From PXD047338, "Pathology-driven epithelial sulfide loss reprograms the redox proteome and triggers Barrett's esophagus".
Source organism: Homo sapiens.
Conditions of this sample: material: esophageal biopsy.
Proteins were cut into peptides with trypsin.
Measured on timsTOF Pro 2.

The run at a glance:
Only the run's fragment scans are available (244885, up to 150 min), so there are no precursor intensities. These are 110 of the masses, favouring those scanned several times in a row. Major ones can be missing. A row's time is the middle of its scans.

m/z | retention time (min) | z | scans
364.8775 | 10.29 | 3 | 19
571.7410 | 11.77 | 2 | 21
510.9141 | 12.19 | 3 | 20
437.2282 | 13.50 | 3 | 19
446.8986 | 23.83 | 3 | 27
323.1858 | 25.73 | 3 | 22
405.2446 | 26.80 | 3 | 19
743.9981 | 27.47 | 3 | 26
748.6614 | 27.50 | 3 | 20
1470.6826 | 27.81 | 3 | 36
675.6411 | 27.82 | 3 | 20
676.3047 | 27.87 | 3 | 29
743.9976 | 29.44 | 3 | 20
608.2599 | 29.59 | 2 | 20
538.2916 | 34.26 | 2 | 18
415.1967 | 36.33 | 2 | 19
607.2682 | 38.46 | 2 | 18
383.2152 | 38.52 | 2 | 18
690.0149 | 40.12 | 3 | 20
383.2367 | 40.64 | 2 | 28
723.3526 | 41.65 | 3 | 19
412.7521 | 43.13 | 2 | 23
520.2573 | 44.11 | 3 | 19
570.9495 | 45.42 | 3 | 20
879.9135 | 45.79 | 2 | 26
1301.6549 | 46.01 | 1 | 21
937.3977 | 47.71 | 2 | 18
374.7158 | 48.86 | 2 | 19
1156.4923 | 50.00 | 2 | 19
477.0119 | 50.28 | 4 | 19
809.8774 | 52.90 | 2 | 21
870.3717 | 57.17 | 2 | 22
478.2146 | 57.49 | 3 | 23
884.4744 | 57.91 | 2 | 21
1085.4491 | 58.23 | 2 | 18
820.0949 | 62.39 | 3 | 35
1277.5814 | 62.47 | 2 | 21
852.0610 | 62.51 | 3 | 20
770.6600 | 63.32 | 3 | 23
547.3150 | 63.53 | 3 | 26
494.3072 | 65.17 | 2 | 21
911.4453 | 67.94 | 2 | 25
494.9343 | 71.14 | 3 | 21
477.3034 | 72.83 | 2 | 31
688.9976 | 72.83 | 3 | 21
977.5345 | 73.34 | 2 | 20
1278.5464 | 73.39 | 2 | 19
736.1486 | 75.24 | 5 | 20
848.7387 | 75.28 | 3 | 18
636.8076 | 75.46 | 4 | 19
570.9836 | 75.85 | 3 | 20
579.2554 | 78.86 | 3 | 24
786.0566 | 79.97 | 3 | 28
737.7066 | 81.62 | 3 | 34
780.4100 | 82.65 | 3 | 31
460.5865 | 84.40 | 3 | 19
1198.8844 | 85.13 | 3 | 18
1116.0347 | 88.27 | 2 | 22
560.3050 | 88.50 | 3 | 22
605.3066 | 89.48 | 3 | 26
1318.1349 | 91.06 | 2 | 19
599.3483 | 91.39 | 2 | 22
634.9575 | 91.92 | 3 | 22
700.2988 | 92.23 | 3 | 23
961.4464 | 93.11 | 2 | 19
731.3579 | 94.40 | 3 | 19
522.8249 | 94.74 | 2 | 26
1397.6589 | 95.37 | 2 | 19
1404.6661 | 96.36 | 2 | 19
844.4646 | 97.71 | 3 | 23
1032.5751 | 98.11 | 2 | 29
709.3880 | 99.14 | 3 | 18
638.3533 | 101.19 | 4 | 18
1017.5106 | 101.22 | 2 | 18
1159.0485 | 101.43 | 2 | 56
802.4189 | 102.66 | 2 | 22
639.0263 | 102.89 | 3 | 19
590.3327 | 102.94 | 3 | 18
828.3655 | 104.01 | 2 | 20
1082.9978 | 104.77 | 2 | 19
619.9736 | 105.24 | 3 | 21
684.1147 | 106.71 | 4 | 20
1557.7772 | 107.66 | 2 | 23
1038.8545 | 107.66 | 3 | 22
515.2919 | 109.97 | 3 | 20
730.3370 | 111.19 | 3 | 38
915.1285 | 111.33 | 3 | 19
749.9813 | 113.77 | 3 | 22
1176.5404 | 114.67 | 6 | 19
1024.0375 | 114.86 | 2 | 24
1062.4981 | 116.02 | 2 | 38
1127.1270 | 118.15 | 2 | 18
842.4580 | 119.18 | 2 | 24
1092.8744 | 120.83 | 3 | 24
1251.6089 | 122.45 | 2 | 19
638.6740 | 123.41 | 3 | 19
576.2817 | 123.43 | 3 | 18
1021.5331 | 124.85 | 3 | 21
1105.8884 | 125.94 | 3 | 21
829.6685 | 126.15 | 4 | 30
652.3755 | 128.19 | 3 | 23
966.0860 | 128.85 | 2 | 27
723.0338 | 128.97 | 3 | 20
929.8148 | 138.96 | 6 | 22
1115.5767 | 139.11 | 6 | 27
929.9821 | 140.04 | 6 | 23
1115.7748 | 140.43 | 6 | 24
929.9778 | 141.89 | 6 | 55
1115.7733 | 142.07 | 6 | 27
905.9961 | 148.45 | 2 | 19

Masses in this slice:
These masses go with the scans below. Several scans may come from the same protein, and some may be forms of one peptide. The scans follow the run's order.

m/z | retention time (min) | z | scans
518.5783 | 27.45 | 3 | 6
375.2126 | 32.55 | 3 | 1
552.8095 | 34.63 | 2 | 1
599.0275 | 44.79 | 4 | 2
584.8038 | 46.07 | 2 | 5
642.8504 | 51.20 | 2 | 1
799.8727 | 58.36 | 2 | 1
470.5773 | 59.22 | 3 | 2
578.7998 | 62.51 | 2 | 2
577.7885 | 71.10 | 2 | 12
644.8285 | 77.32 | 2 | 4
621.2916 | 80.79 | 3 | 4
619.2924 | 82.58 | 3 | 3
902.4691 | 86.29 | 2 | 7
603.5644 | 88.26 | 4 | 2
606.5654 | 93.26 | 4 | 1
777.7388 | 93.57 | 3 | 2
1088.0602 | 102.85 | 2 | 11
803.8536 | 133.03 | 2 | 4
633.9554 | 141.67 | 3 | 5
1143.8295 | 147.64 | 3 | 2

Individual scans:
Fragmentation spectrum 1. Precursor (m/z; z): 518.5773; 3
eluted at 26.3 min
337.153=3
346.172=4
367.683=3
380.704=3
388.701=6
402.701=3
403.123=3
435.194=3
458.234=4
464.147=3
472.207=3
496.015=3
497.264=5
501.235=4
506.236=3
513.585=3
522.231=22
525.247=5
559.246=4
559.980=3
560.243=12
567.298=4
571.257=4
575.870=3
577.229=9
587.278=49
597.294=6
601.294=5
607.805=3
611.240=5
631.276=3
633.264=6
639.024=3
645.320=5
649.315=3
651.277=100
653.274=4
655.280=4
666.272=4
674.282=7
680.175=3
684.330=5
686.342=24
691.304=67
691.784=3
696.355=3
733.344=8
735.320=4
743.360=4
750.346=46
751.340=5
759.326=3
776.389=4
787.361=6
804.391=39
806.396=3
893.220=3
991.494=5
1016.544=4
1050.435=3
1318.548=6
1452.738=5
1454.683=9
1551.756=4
Fragment ions:
y4 522.231
y5 651.277
y6 750.346
y12 1454.683
b6 691.304
b7 804.391
b7++ 402.701
y4-CH4SO 458.234
y5-CH4SO 587.278
y5-H2O 633.264
y11-NH3++ 655.280
b5-H2O 559.246
b5-NH3 560.243
b6-NH3 674.282
b6-H2O++ 337.153
b7-NH3 787.361
internal EGM(+31.99)N 464.147
Candidates:
1) VKEGM(+31.99)NIVEAM(+15.99)ER	35%
2) something unlisted	65%

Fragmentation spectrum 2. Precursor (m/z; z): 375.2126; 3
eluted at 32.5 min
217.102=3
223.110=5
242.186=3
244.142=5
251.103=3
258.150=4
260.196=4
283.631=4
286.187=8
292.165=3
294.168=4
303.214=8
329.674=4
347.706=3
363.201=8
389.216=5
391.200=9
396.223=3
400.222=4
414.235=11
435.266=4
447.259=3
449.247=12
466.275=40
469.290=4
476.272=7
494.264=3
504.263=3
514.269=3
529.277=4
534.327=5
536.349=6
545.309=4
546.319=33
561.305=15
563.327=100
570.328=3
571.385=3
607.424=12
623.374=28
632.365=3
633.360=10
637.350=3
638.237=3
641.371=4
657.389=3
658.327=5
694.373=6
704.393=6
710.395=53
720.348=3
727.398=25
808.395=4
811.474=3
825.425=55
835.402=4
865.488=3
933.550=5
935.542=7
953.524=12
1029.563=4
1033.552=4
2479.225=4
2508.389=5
Fragment ions:
y2 303.214
y3 466.275
y4 563.327
y5 710.395
y6 825.425
y7 953.524
b4 414.235
b5 561.305
y2-NH3 286.187
y3-NH3 449.247
y6-NH3 808.395
b4-H2O 396.223
internal LK 242.186
internal YK 292.165
internal PYK 389.216
internal KDF 391.200
Candidates:
1) GLKDFPYKR	99%

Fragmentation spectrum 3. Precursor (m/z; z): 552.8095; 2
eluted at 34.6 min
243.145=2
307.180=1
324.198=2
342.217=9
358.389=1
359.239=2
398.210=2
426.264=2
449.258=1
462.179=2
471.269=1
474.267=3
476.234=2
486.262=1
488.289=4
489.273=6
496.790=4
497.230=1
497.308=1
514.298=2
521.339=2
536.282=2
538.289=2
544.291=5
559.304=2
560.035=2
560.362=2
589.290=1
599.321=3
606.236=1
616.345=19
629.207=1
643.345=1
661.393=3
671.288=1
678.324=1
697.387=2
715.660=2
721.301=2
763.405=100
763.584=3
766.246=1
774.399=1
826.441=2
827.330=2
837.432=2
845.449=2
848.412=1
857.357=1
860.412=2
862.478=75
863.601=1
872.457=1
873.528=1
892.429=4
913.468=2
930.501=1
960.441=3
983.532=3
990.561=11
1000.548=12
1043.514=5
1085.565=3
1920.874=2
Fragment ions:
y3 359.239
y4 488.289
y5 616.345
y6 763.405
y7 862.478
y8 990.561
b2 243.145
b3 342.217
b4 489.273
b8 930.501
y7-NH3 845.449
b3-H2O 324.198
b4-H2O 471.269
b5-H2O 599.321
b8-NH3 913.468
prec-NH3++ 544.291
Candidates:
1) NKVFQEALR	99%

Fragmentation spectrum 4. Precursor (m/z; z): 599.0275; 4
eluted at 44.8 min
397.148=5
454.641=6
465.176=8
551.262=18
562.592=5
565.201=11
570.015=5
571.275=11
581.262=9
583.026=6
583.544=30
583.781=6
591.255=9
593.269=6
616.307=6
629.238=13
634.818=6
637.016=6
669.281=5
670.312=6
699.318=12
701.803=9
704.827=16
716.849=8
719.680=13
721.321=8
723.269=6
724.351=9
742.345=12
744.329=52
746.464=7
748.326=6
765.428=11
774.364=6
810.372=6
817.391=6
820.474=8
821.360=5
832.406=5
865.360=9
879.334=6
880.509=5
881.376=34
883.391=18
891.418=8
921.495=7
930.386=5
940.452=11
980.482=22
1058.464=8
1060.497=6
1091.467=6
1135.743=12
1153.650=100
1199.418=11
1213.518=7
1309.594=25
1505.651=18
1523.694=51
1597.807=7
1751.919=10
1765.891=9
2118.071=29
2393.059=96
Fragment ions:
y4 581.262
y5 744.329
y6 881.376
y10 1309.594
y11++ 704.827
y12 1523.694
y13+++ 551.262
y15++ 940.452
b5 629.238
y12-H2O 1505.651
y13-H2O++ 817.391
prec-CH4SO++++ 583.026
Candidates:
1) THM(+15.99)QDLKDVTNNVHYENYR	99%

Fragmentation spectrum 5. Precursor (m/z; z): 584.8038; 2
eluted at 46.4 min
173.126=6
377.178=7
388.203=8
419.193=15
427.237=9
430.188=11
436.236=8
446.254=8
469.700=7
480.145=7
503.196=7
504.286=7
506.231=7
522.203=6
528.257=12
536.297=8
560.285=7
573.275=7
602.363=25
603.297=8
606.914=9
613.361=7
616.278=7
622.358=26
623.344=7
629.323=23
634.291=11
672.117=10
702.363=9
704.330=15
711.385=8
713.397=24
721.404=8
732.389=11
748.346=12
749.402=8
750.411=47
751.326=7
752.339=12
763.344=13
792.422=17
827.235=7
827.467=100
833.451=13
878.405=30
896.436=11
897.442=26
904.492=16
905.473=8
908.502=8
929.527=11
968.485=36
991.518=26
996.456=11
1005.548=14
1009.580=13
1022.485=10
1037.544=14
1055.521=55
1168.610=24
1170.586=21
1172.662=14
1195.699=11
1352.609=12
Fragment ions:
y5 622.358
y6 750.411
y7 897.442
y8 968.485
y9 1055.521
y9++ 528.257
b4 419.193
b6 634.291
b9 1022.485
y7-CH4SO 833.451
y9-CH4SO 991.518
b6-H2O 616.278
a2 173.126
Candidates:
1) ISAM(+15.99)QSIFQK	99%

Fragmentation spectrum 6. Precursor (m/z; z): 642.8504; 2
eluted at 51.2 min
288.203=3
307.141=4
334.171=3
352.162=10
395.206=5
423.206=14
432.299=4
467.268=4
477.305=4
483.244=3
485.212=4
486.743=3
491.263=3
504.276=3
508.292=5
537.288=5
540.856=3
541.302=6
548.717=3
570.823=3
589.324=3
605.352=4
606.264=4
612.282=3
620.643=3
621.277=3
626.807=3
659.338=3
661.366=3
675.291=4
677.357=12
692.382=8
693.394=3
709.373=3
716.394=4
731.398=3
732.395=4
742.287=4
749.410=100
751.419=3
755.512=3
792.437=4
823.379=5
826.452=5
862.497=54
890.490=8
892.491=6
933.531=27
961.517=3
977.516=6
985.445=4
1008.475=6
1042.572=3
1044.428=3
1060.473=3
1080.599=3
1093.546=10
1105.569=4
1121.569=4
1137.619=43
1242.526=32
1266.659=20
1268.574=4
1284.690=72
Fragment ions:
y4 477.305
y5 605.352
y6 692.382
y7 749.410
y8 862.497
y9 933.531
y9++ 467.268
y10 1080.599
y11 1137.619
b3 352.162
b4 423.206
y7-H2O 731.398
y7-NH3 732.395
b11-NH3 1121.569
a4 395.206
prec 1284.690
Candidates:
1) FGFAIGSQTTKK	99%

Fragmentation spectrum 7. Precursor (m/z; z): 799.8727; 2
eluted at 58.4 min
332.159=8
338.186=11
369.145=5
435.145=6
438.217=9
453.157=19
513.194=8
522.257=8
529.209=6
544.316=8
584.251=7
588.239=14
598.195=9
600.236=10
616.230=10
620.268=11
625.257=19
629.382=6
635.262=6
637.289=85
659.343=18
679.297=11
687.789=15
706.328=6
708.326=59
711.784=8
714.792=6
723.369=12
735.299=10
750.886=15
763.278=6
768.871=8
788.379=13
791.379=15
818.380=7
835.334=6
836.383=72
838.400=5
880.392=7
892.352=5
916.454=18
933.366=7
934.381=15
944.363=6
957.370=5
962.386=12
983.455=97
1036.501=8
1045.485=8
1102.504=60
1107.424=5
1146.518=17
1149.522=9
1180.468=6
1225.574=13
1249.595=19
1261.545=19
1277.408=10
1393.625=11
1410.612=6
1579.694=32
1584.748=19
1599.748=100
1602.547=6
Fragment ions:
y5 544.316
y6 659.343
y7 788.379
y9 1045.485
y10 1102.504
b3-H2O 332.159
Candidates:
1) VSYFGEQEDQALGR	90%
Probably mixed in: YSSDYFQAPSDYR (2+, m/z 799.84): b4 453.157, y5 637.289, y6 708.326, y7 836.383, b8 962.386, y8 983.455, y9 1146.518, y10 1261.545

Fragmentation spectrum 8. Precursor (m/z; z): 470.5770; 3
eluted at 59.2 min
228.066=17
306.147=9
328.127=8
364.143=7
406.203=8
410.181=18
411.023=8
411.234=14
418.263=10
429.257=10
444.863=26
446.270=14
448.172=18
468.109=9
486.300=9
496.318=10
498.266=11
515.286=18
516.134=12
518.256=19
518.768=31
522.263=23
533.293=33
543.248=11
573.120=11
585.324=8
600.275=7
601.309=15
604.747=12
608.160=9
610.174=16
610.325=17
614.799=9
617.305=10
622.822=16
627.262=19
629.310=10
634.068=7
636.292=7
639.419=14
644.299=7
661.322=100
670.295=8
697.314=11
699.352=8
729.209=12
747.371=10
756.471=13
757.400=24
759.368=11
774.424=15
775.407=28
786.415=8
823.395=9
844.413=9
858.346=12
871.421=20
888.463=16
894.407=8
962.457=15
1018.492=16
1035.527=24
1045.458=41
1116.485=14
Fragment ions:
y5 661.322
y6 774.424
y7 888.463
y8 1035.527
y8++ 518.256
b4 522.263
y5-NH3 644.299
y7-NH3 871.421
y8-NH3 1018.492
y10-H2O++ 622.822
Candidates:
1) FQVFNIQDKDR	90%

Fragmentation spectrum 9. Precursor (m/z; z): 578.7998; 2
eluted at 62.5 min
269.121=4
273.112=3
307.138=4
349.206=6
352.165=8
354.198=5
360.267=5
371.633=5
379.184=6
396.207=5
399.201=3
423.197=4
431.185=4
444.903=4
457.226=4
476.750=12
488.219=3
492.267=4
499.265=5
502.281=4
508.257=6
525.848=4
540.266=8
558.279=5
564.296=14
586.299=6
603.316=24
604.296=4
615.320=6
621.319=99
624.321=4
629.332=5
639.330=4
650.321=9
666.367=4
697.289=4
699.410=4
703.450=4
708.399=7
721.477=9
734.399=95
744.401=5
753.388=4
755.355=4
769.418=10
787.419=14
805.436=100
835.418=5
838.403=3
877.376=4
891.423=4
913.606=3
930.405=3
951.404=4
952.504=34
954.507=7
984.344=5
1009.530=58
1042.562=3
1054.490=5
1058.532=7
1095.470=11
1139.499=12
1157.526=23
Against scan 6, this peptide measures about 128.10 Da lighter. The peaks in common include scan 6's b3 and b4. Moved by the same mass: that scan's y4 to 349.206 (y3 here), y7 to 621.319 (y6 here), y8 to 734.399 (y7 here), y9 to 805.436 (y8 here), y10 to 952.504 (y9 here).
Fragment ions:
y3 349.206
y5 564.296
y6 621.319
y7 734.399
y8 805.436
y9 952.504
y9++ 476.750
y10 1009.530
b3 352.165
b4 423.197
y6-H2O 603.316
y6-NH3 604.296
y8-H2O 787.419
b9-H2O 891.423
Candidates:
1) FGFAIGSQTTK	99%

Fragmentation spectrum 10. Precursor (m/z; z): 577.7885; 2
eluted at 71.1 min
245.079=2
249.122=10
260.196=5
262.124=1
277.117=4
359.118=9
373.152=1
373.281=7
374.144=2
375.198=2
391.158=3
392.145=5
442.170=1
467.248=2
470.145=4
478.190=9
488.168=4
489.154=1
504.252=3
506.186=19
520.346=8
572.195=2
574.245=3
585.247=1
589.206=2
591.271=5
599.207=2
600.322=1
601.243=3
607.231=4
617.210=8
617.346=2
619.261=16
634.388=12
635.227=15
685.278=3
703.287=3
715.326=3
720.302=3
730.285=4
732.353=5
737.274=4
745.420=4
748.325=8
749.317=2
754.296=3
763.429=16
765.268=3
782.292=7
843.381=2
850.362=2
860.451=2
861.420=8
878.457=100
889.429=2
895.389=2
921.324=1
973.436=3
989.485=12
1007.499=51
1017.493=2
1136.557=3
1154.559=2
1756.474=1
Fragment ions:
y2 260.196
y3 373.281
y4 520.346
y5 634.388
y6 763.429
y7 878.457
y8 1007.499
y8++ 504.252
b2 277.117
b3 392.145
b5 635.227
b6 782.292
b7 895.389
y6-H2O 745.420
y7-H2O 860.451
y7-NH3 861.420
y8-H2O 989.485
b5-H2O 617.210
b6-NH3 765.268
a2 249.122
a5 607.231
a6 754.296
prec 1154.559
internal DEN 359.118
internal NFI 375.198
internal ENF 391.158
internal DENF 506.186
Candidates:
1) FEDENFILK	99%

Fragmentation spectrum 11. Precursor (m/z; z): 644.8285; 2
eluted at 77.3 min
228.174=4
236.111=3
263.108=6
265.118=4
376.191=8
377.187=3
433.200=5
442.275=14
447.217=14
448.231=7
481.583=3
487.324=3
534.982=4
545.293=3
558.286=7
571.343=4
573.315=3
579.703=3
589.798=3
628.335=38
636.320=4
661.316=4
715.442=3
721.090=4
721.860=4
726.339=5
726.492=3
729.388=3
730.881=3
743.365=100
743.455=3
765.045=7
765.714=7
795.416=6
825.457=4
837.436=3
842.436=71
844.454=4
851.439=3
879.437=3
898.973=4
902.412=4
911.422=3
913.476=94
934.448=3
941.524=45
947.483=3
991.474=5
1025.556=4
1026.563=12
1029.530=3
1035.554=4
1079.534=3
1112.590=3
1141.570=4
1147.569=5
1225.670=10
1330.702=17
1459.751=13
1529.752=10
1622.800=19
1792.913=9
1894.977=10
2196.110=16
Fragment ions:
y4 442.275
y6 628.335
y7 743.365
y8 842.436
y9 913.476
y10 1026.563
y11 1141.570
b3 376.191
b4 447.217
b6 661.316
y7-NH3 726.339
y9-H2O++ 448.231
prec-NH3++ 636.320
Candidates:
1) FDIAVDGEPLGR	99%

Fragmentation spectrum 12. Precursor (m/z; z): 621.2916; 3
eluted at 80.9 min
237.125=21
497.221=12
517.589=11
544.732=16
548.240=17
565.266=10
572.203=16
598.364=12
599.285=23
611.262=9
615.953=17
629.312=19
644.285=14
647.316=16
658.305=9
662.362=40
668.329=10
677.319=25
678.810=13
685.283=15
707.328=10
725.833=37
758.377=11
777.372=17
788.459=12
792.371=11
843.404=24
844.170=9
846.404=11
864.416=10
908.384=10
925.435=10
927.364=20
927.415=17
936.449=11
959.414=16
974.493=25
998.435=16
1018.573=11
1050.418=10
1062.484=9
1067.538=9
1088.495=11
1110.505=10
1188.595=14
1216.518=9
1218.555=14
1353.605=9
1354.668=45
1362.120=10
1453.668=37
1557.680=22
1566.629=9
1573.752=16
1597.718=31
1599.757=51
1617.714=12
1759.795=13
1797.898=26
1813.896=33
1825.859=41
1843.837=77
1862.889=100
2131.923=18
Fragment ions:
y6 662.362
y7 777.372
y8 864.416
y10++ 544.732
b4 548.240
b7 927.415
b8 998.435
y6-CH4SO 598.364
y8-H2O 846.404
b12-NH3 1353.605
Candidates:
1) RFDEILEASDGIM(+15.99)VAR with an aluminium ion in place of three protons (+23.958 Da); the site is not settled	40%
2) something unlisted	60%

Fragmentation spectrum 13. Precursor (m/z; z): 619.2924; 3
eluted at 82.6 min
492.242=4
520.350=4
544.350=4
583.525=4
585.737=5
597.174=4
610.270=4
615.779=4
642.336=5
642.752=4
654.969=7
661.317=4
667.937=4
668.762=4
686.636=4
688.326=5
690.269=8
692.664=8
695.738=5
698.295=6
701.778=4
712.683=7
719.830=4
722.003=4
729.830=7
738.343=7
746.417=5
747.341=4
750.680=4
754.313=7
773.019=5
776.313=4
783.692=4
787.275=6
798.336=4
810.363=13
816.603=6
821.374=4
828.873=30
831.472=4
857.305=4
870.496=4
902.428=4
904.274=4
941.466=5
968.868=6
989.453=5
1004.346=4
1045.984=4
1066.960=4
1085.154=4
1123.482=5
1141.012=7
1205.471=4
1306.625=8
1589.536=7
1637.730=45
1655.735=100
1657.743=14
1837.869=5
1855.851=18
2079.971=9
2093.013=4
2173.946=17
Fragment ions: none
Candidates: unidentified

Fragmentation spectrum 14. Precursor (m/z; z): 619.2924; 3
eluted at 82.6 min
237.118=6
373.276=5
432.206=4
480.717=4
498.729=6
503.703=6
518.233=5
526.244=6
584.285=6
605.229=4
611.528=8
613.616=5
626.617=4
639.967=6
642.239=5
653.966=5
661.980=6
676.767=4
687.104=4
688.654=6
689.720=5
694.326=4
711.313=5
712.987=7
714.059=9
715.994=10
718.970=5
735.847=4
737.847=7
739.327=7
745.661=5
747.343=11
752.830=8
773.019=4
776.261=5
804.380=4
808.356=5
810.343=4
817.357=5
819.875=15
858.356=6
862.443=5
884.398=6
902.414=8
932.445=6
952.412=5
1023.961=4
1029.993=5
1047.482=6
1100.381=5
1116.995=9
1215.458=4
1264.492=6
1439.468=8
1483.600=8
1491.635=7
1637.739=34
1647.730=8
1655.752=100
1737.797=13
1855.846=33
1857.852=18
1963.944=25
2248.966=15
Fragment ions: none
Candidates: unidentified

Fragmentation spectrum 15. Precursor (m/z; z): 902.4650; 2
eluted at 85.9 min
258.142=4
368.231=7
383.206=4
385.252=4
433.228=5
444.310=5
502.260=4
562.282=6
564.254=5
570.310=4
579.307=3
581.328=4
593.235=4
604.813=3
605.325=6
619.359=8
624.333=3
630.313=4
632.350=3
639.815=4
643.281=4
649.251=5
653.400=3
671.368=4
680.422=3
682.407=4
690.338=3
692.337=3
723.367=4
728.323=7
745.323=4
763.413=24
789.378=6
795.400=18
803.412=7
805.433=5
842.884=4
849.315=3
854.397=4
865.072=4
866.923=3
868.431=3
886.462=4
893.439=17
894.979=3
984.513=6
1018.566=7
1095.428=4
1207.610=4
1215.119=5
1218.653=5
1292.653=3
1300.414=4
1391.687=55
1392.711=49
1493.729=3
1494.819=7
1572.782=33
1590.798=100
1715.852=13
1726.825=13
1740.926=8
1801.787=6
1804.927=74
Fragment ions:
y5 619.359
y10 1207.610
y12 1391.687
y14++ 795.400
y7-NH3 893.439
y14-NH3 1572.782
b6-H2O 579.307
Candidates:
1) TLPTPSPEAYQAM(+15.99)LLR	90%

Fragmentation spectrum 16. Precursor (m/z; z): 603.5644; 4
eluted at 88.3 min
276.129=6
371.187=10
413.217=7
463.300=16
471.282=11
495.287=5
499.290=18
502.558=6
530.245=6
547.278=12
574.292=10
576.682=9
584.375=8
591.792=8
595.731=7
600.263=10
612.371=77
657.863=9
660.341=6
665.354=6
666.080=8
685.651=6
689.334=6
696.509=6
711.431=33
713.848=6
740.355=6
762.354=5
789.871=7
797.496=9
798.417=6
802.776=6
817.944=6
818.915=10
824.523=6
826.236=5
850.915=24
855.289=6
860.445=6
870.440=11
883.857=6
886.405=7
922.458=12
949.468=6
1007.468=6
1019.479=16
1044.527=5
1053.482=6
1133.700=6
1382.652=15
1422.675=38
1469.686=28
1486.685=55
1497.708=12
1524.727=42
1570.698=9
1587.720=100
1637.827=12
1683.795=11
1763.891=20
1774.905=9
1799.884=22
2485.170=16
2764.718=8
Fragment ions:
y13 1486.685
y14 1587.720
y15++ 850.915
y16 1799.884
b5 499.290
b6 612.371
b7 711.431
b8 824.523
y5-CH4SO 574.292
y14-NH3 1570.698
y15-NH3 1683.795
y15-CH4SO++ 818.915
a6 584.375
Candidates:
1) KGDVVIVLTGW(+3.99)RPGSGFTNTM(+15.99)R	20%
2) KGDVVIVLTGW(+3.99)RP(+15.99)GSGFTNTMR	15%
3) something unlisted	65%
These differ only in where the modification sits.

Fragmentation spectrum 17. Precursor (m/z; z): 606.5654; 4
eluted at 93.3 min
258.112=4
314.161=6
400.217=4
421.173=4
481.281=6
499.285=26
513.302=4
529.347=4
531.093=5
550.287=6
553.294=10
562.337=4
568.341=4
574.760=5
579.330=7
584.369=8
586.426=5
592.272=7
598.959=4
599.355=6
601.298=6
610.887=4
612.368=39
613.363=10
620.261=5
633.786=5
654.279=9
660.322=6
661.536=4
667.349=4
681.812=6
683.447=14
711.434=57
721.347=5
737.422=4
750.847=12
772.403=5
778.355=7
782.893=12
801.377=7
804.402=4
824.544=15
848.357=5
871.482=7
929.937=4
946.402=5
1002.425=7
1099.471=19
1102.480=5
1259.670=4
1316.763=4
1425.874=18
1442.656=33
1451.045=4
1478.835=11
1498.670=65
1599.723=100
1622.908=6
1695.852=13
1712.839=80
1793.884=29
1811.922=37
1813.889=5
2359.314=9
Fragment ions:
y5 654.279
y9 1002.425
y10 1099.471
y13 1498.670
y14 1599.723
b4 400.217
b5 499.285
b6 612.368
b7 711.434
b14 1478.835
b16 1622.908
y7-NH3++ 421.173
y16-H2O 1793.884
b5-H2O 481.281
a6 584.369
Candidates:
1) KGDVVIVLTGWRPGSGFTNTM(+31.99)R	85%
2) something unlisted	15%

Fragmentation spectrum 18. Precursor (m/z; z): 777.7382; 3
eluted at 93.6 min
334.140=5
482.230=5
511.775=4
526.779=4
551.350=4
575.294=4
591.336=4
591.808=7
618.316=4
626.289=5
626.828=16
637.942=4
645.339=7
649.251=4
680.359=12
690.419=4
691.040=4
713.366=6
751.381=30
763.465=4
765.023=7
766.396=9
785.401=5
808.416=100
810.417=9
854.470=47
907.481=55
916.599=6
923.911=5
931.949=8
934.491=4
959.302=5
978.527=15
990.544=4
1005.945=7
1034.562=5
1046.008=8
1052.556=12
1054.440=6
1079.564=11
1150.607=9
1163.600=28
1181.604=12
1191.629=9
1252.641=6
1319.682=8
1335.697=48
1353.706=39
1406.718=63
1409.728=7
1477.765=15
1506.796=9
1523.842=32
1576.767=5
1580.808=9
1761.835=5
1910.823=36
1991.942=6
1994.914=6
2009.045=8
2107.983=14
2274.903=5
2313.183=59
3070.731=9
Fragment ions:
y6 680.359
y8 808.416
y9 907.481
y10 978.527
y11 1079.564
y12 1150.607
y15 1477.765
b8 854.470
b10 1052.556
b11 1181.604
b12 1252.641
b12++ 626.828
b13 1353.706
b16 1580.808
b9-NH3 934.491
b10-H2O 1034.562
b11-H2O 1163.600
b12-NH3++ 618.316
b13-H2O 1335.697
b14-H2O 1406.718
b15-NH3 1506.796
Candidates:
1) RLAPITSDPTEATAVGAVEASFK	90%

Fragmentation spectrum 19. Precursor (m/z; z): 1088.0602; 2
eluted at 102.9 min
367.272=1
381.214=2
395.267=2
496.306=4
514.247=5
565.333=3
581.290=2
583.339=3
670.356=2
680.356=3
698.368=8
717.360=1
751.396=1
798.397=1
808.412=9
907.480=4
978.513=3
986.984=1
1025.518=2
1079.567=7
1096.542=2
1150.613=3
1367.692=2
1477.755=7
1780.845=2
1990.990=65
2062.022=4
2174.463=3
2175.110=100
Compared with scan 18, this peptide measures about 156.09 Da lighter. Recurring here: that scan's y6, y8, y9, y10, y11, y12 and y15. Moved by the same mass: scan 18's b8 to 698.368 (b7 here), b11 to 1025.518 (b10 here), b12 to 1096.542 (b11 here).
Fragment ions:
y3 381.214
y5 581.290
y6 680.356
y7 751.396
y8 808.412
y9 907.480
y10 978.513
y11 1079.567
y12 1150.613
y15 1477.755
y18 1780.845
y20 1990.990
y21 2062.022
b4 395.267
b5 496.306
b6 583.339
b7 698.368
b10 1025.518
b11 1096.542
b14 1367.692
y20-H2O++ 986.984
b6-H2O 565.333
prec 2175.110
internal PITSD 514.247
Candidates:
1) LAPITSDPTEATAVGAVEASFK	99%

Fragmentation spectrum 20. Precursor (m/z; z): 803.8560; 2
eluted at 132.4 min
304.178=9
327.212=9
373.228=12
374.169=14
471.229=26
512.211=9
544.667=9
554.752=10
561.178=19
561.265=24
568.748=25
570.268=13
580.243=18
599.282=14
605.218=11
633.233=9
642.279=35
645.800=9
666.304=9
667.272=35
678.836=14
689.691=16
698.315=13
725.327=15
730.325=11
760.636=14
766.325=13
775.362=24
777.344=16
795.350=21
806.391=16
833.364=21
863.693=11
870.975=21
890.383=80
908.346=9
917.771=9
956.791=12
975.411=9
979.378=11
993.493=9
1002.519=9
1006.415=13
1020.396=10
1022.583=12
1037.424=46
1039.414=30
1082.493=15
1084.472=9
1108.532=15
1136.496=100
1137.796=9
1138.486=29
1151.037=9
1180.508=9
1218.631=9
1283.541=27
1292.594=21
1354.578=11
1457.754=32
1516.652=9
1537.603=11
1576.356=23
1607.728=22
Fragment ions:
y4 471.229
b5 561.265
b7 775.362
b8 890.383
b9 1037.424
b10 1136.496
b11 1283.541
b12 1354.578
b9-NH3 1020.396
prec-NH3++ 795.350
Candidates:
1) FGVEQDVDM(+15.99)VFASF	99%

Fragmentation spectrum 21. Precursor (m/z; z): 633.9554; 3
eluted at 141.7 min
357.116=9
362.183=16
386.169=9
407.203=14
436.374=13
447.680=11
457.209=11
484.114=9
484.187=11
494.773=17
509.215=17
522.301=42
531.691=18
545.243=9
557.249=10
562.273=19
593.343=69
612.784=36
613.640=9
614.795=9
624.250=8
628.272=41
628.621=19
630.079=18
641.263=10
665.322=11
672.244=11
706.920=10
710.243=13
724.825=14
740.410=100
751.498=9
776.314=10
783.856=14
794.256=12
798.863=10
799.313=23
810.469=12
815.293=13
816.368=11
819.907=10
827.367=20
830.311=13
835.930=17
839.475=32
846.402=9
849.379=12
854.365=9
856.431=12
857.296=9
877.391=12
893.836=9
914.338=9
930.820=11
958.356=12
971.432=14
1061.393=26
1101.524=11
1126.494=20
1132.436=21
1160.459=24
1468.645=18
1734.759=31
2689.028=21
Fragment ions: none
Candidates: unassigned

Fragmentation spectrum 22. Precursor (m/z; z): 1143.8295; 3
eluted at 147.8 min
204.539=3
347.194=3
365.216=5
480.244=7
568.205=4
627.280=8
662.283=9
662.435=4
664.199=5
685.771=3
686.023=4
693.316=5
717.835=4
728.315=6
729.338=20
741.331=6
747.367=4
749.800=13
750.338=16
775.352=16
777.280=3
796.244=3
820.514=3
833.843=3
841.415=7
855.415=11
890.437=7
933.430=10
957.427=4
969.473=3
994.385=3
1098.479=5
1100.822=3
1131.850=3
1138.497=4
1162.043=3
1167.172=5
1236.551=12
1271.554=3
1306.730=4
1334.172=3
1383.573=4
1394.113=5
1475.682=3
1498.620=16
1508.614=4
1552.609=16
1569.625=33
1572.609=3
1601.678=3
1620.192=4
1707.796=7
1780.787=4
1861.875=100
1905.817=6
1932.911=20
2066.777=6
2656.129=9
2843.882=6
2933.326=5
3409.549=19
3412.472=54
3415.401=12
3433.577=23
Fragment ions:
y4 480.244
y5 627.280
y6 728.315
y7 841.415
y10 1236.551
y14 1707.796
y16 1861.875
y17 1932.911
internal PGPI 365.216
Candidates:
1) NPTDEYLEGMMSEAPGPINFTM(+15.99)FLTM(+15.99)FGEK	90%

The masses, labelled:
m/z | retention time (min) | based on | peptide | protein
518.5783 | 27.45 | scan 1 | VKEGM(+31.99)NIVEAM(+15.99)ER (only a guess) | PPIA, if the peptide is right
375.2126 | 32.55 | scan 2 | GLKDFPYKR | PADI1
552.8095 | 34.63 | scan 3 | NKVFQEALR | UNC45A
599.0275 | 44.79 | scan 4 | THM(+15.99)QDLKDVTNNVHYENYR | SEPTIN7
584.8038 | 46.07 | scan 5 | ISAM(+15.99)QSIFQK | MAB21L4
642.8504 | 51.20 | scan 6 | FGFAIGSQTTKK | PCNP
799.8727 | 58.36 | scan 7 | VSYFGEQEDQALGR | PADI1
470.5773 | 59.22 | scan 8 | FQVFNIQDKDR | MAB21L4
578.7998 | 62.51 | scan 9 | FGFAIGSQTTK | PCNP
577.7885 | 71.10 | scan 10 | FEDENFILK | PPIA
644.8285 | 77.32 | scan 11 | FDIAVDGEPLGR | PPIA
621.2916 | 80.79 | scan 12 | RFDEILEASDGIM(+15.99)VAR and an aluminium ion in place of three protons (+23.958 Da), position not fixed by the fragments (only a guess) | PKM, if the peptide is right
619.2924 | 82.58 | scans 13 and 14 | not assigned | -
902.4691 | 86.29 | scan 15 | TLPTPSPEAYQAM(+15.99)LLR | GSTT2B (or a close relative)
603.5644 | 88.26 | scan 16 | KGDVVIVLTGW(+3.99)RPGSGFTNTM(+15.99)R (only a guess) | PKM, if the peptide is right
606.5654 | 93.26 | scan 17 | KGDVVIVLTGWRPGSGFTNTM(+31.99)R | PKM
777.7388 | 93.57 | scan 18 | RLAPITSDPTEATAVGAVEASFK | PKM
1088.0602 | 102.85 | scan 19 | LAPITSDPTEATAVGAVEASFK | PKM
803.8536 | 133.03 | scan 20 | FGVEQDVDM(+15.99)VFASF | PKM
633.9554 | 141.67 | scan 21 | not assigned | -
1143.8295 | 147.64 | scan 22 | NPTDEYLEGMMSEAPGPINFTM(+15.99)FLTM(+15.99)FGEK | MYL9

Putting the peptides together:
- Scans 2 and 7: 2 peptides of Protein-arginine deiminase type-1 (PADI1, Q9ULC6). These scans cover residues 94-107 and 377-385 of its 663 residues.
- Scans 5 and 8: 2 peptides of Protein mab-21-like 4 (MAB21L4, Q08AI8). These scans cover residues 418-438 of its 447 residues.
- Scans 6 and 9: 2 peptides of PEST proteolytic signal-containing nuclear protein (PCNP, Q8WW12). These scans cover residues 71-82 of its 178 residues.
- Scans 10 and 11: 2 peptides of Peptidyl-prolyl cis-trans isomerase A (PPIA, P62937). These scans cover residues 8-19 and 83-91 of its 165 residues. Scan 1 may belong here too.
- Scans 17, 18, 19 and 20: 4 peptides of Pyruvate kinase PKM (PKM, P14618). These scans cover residues 231-244, 400-422 and 505-526 of its 531 residues. Scans 12 and 16 may belong here too.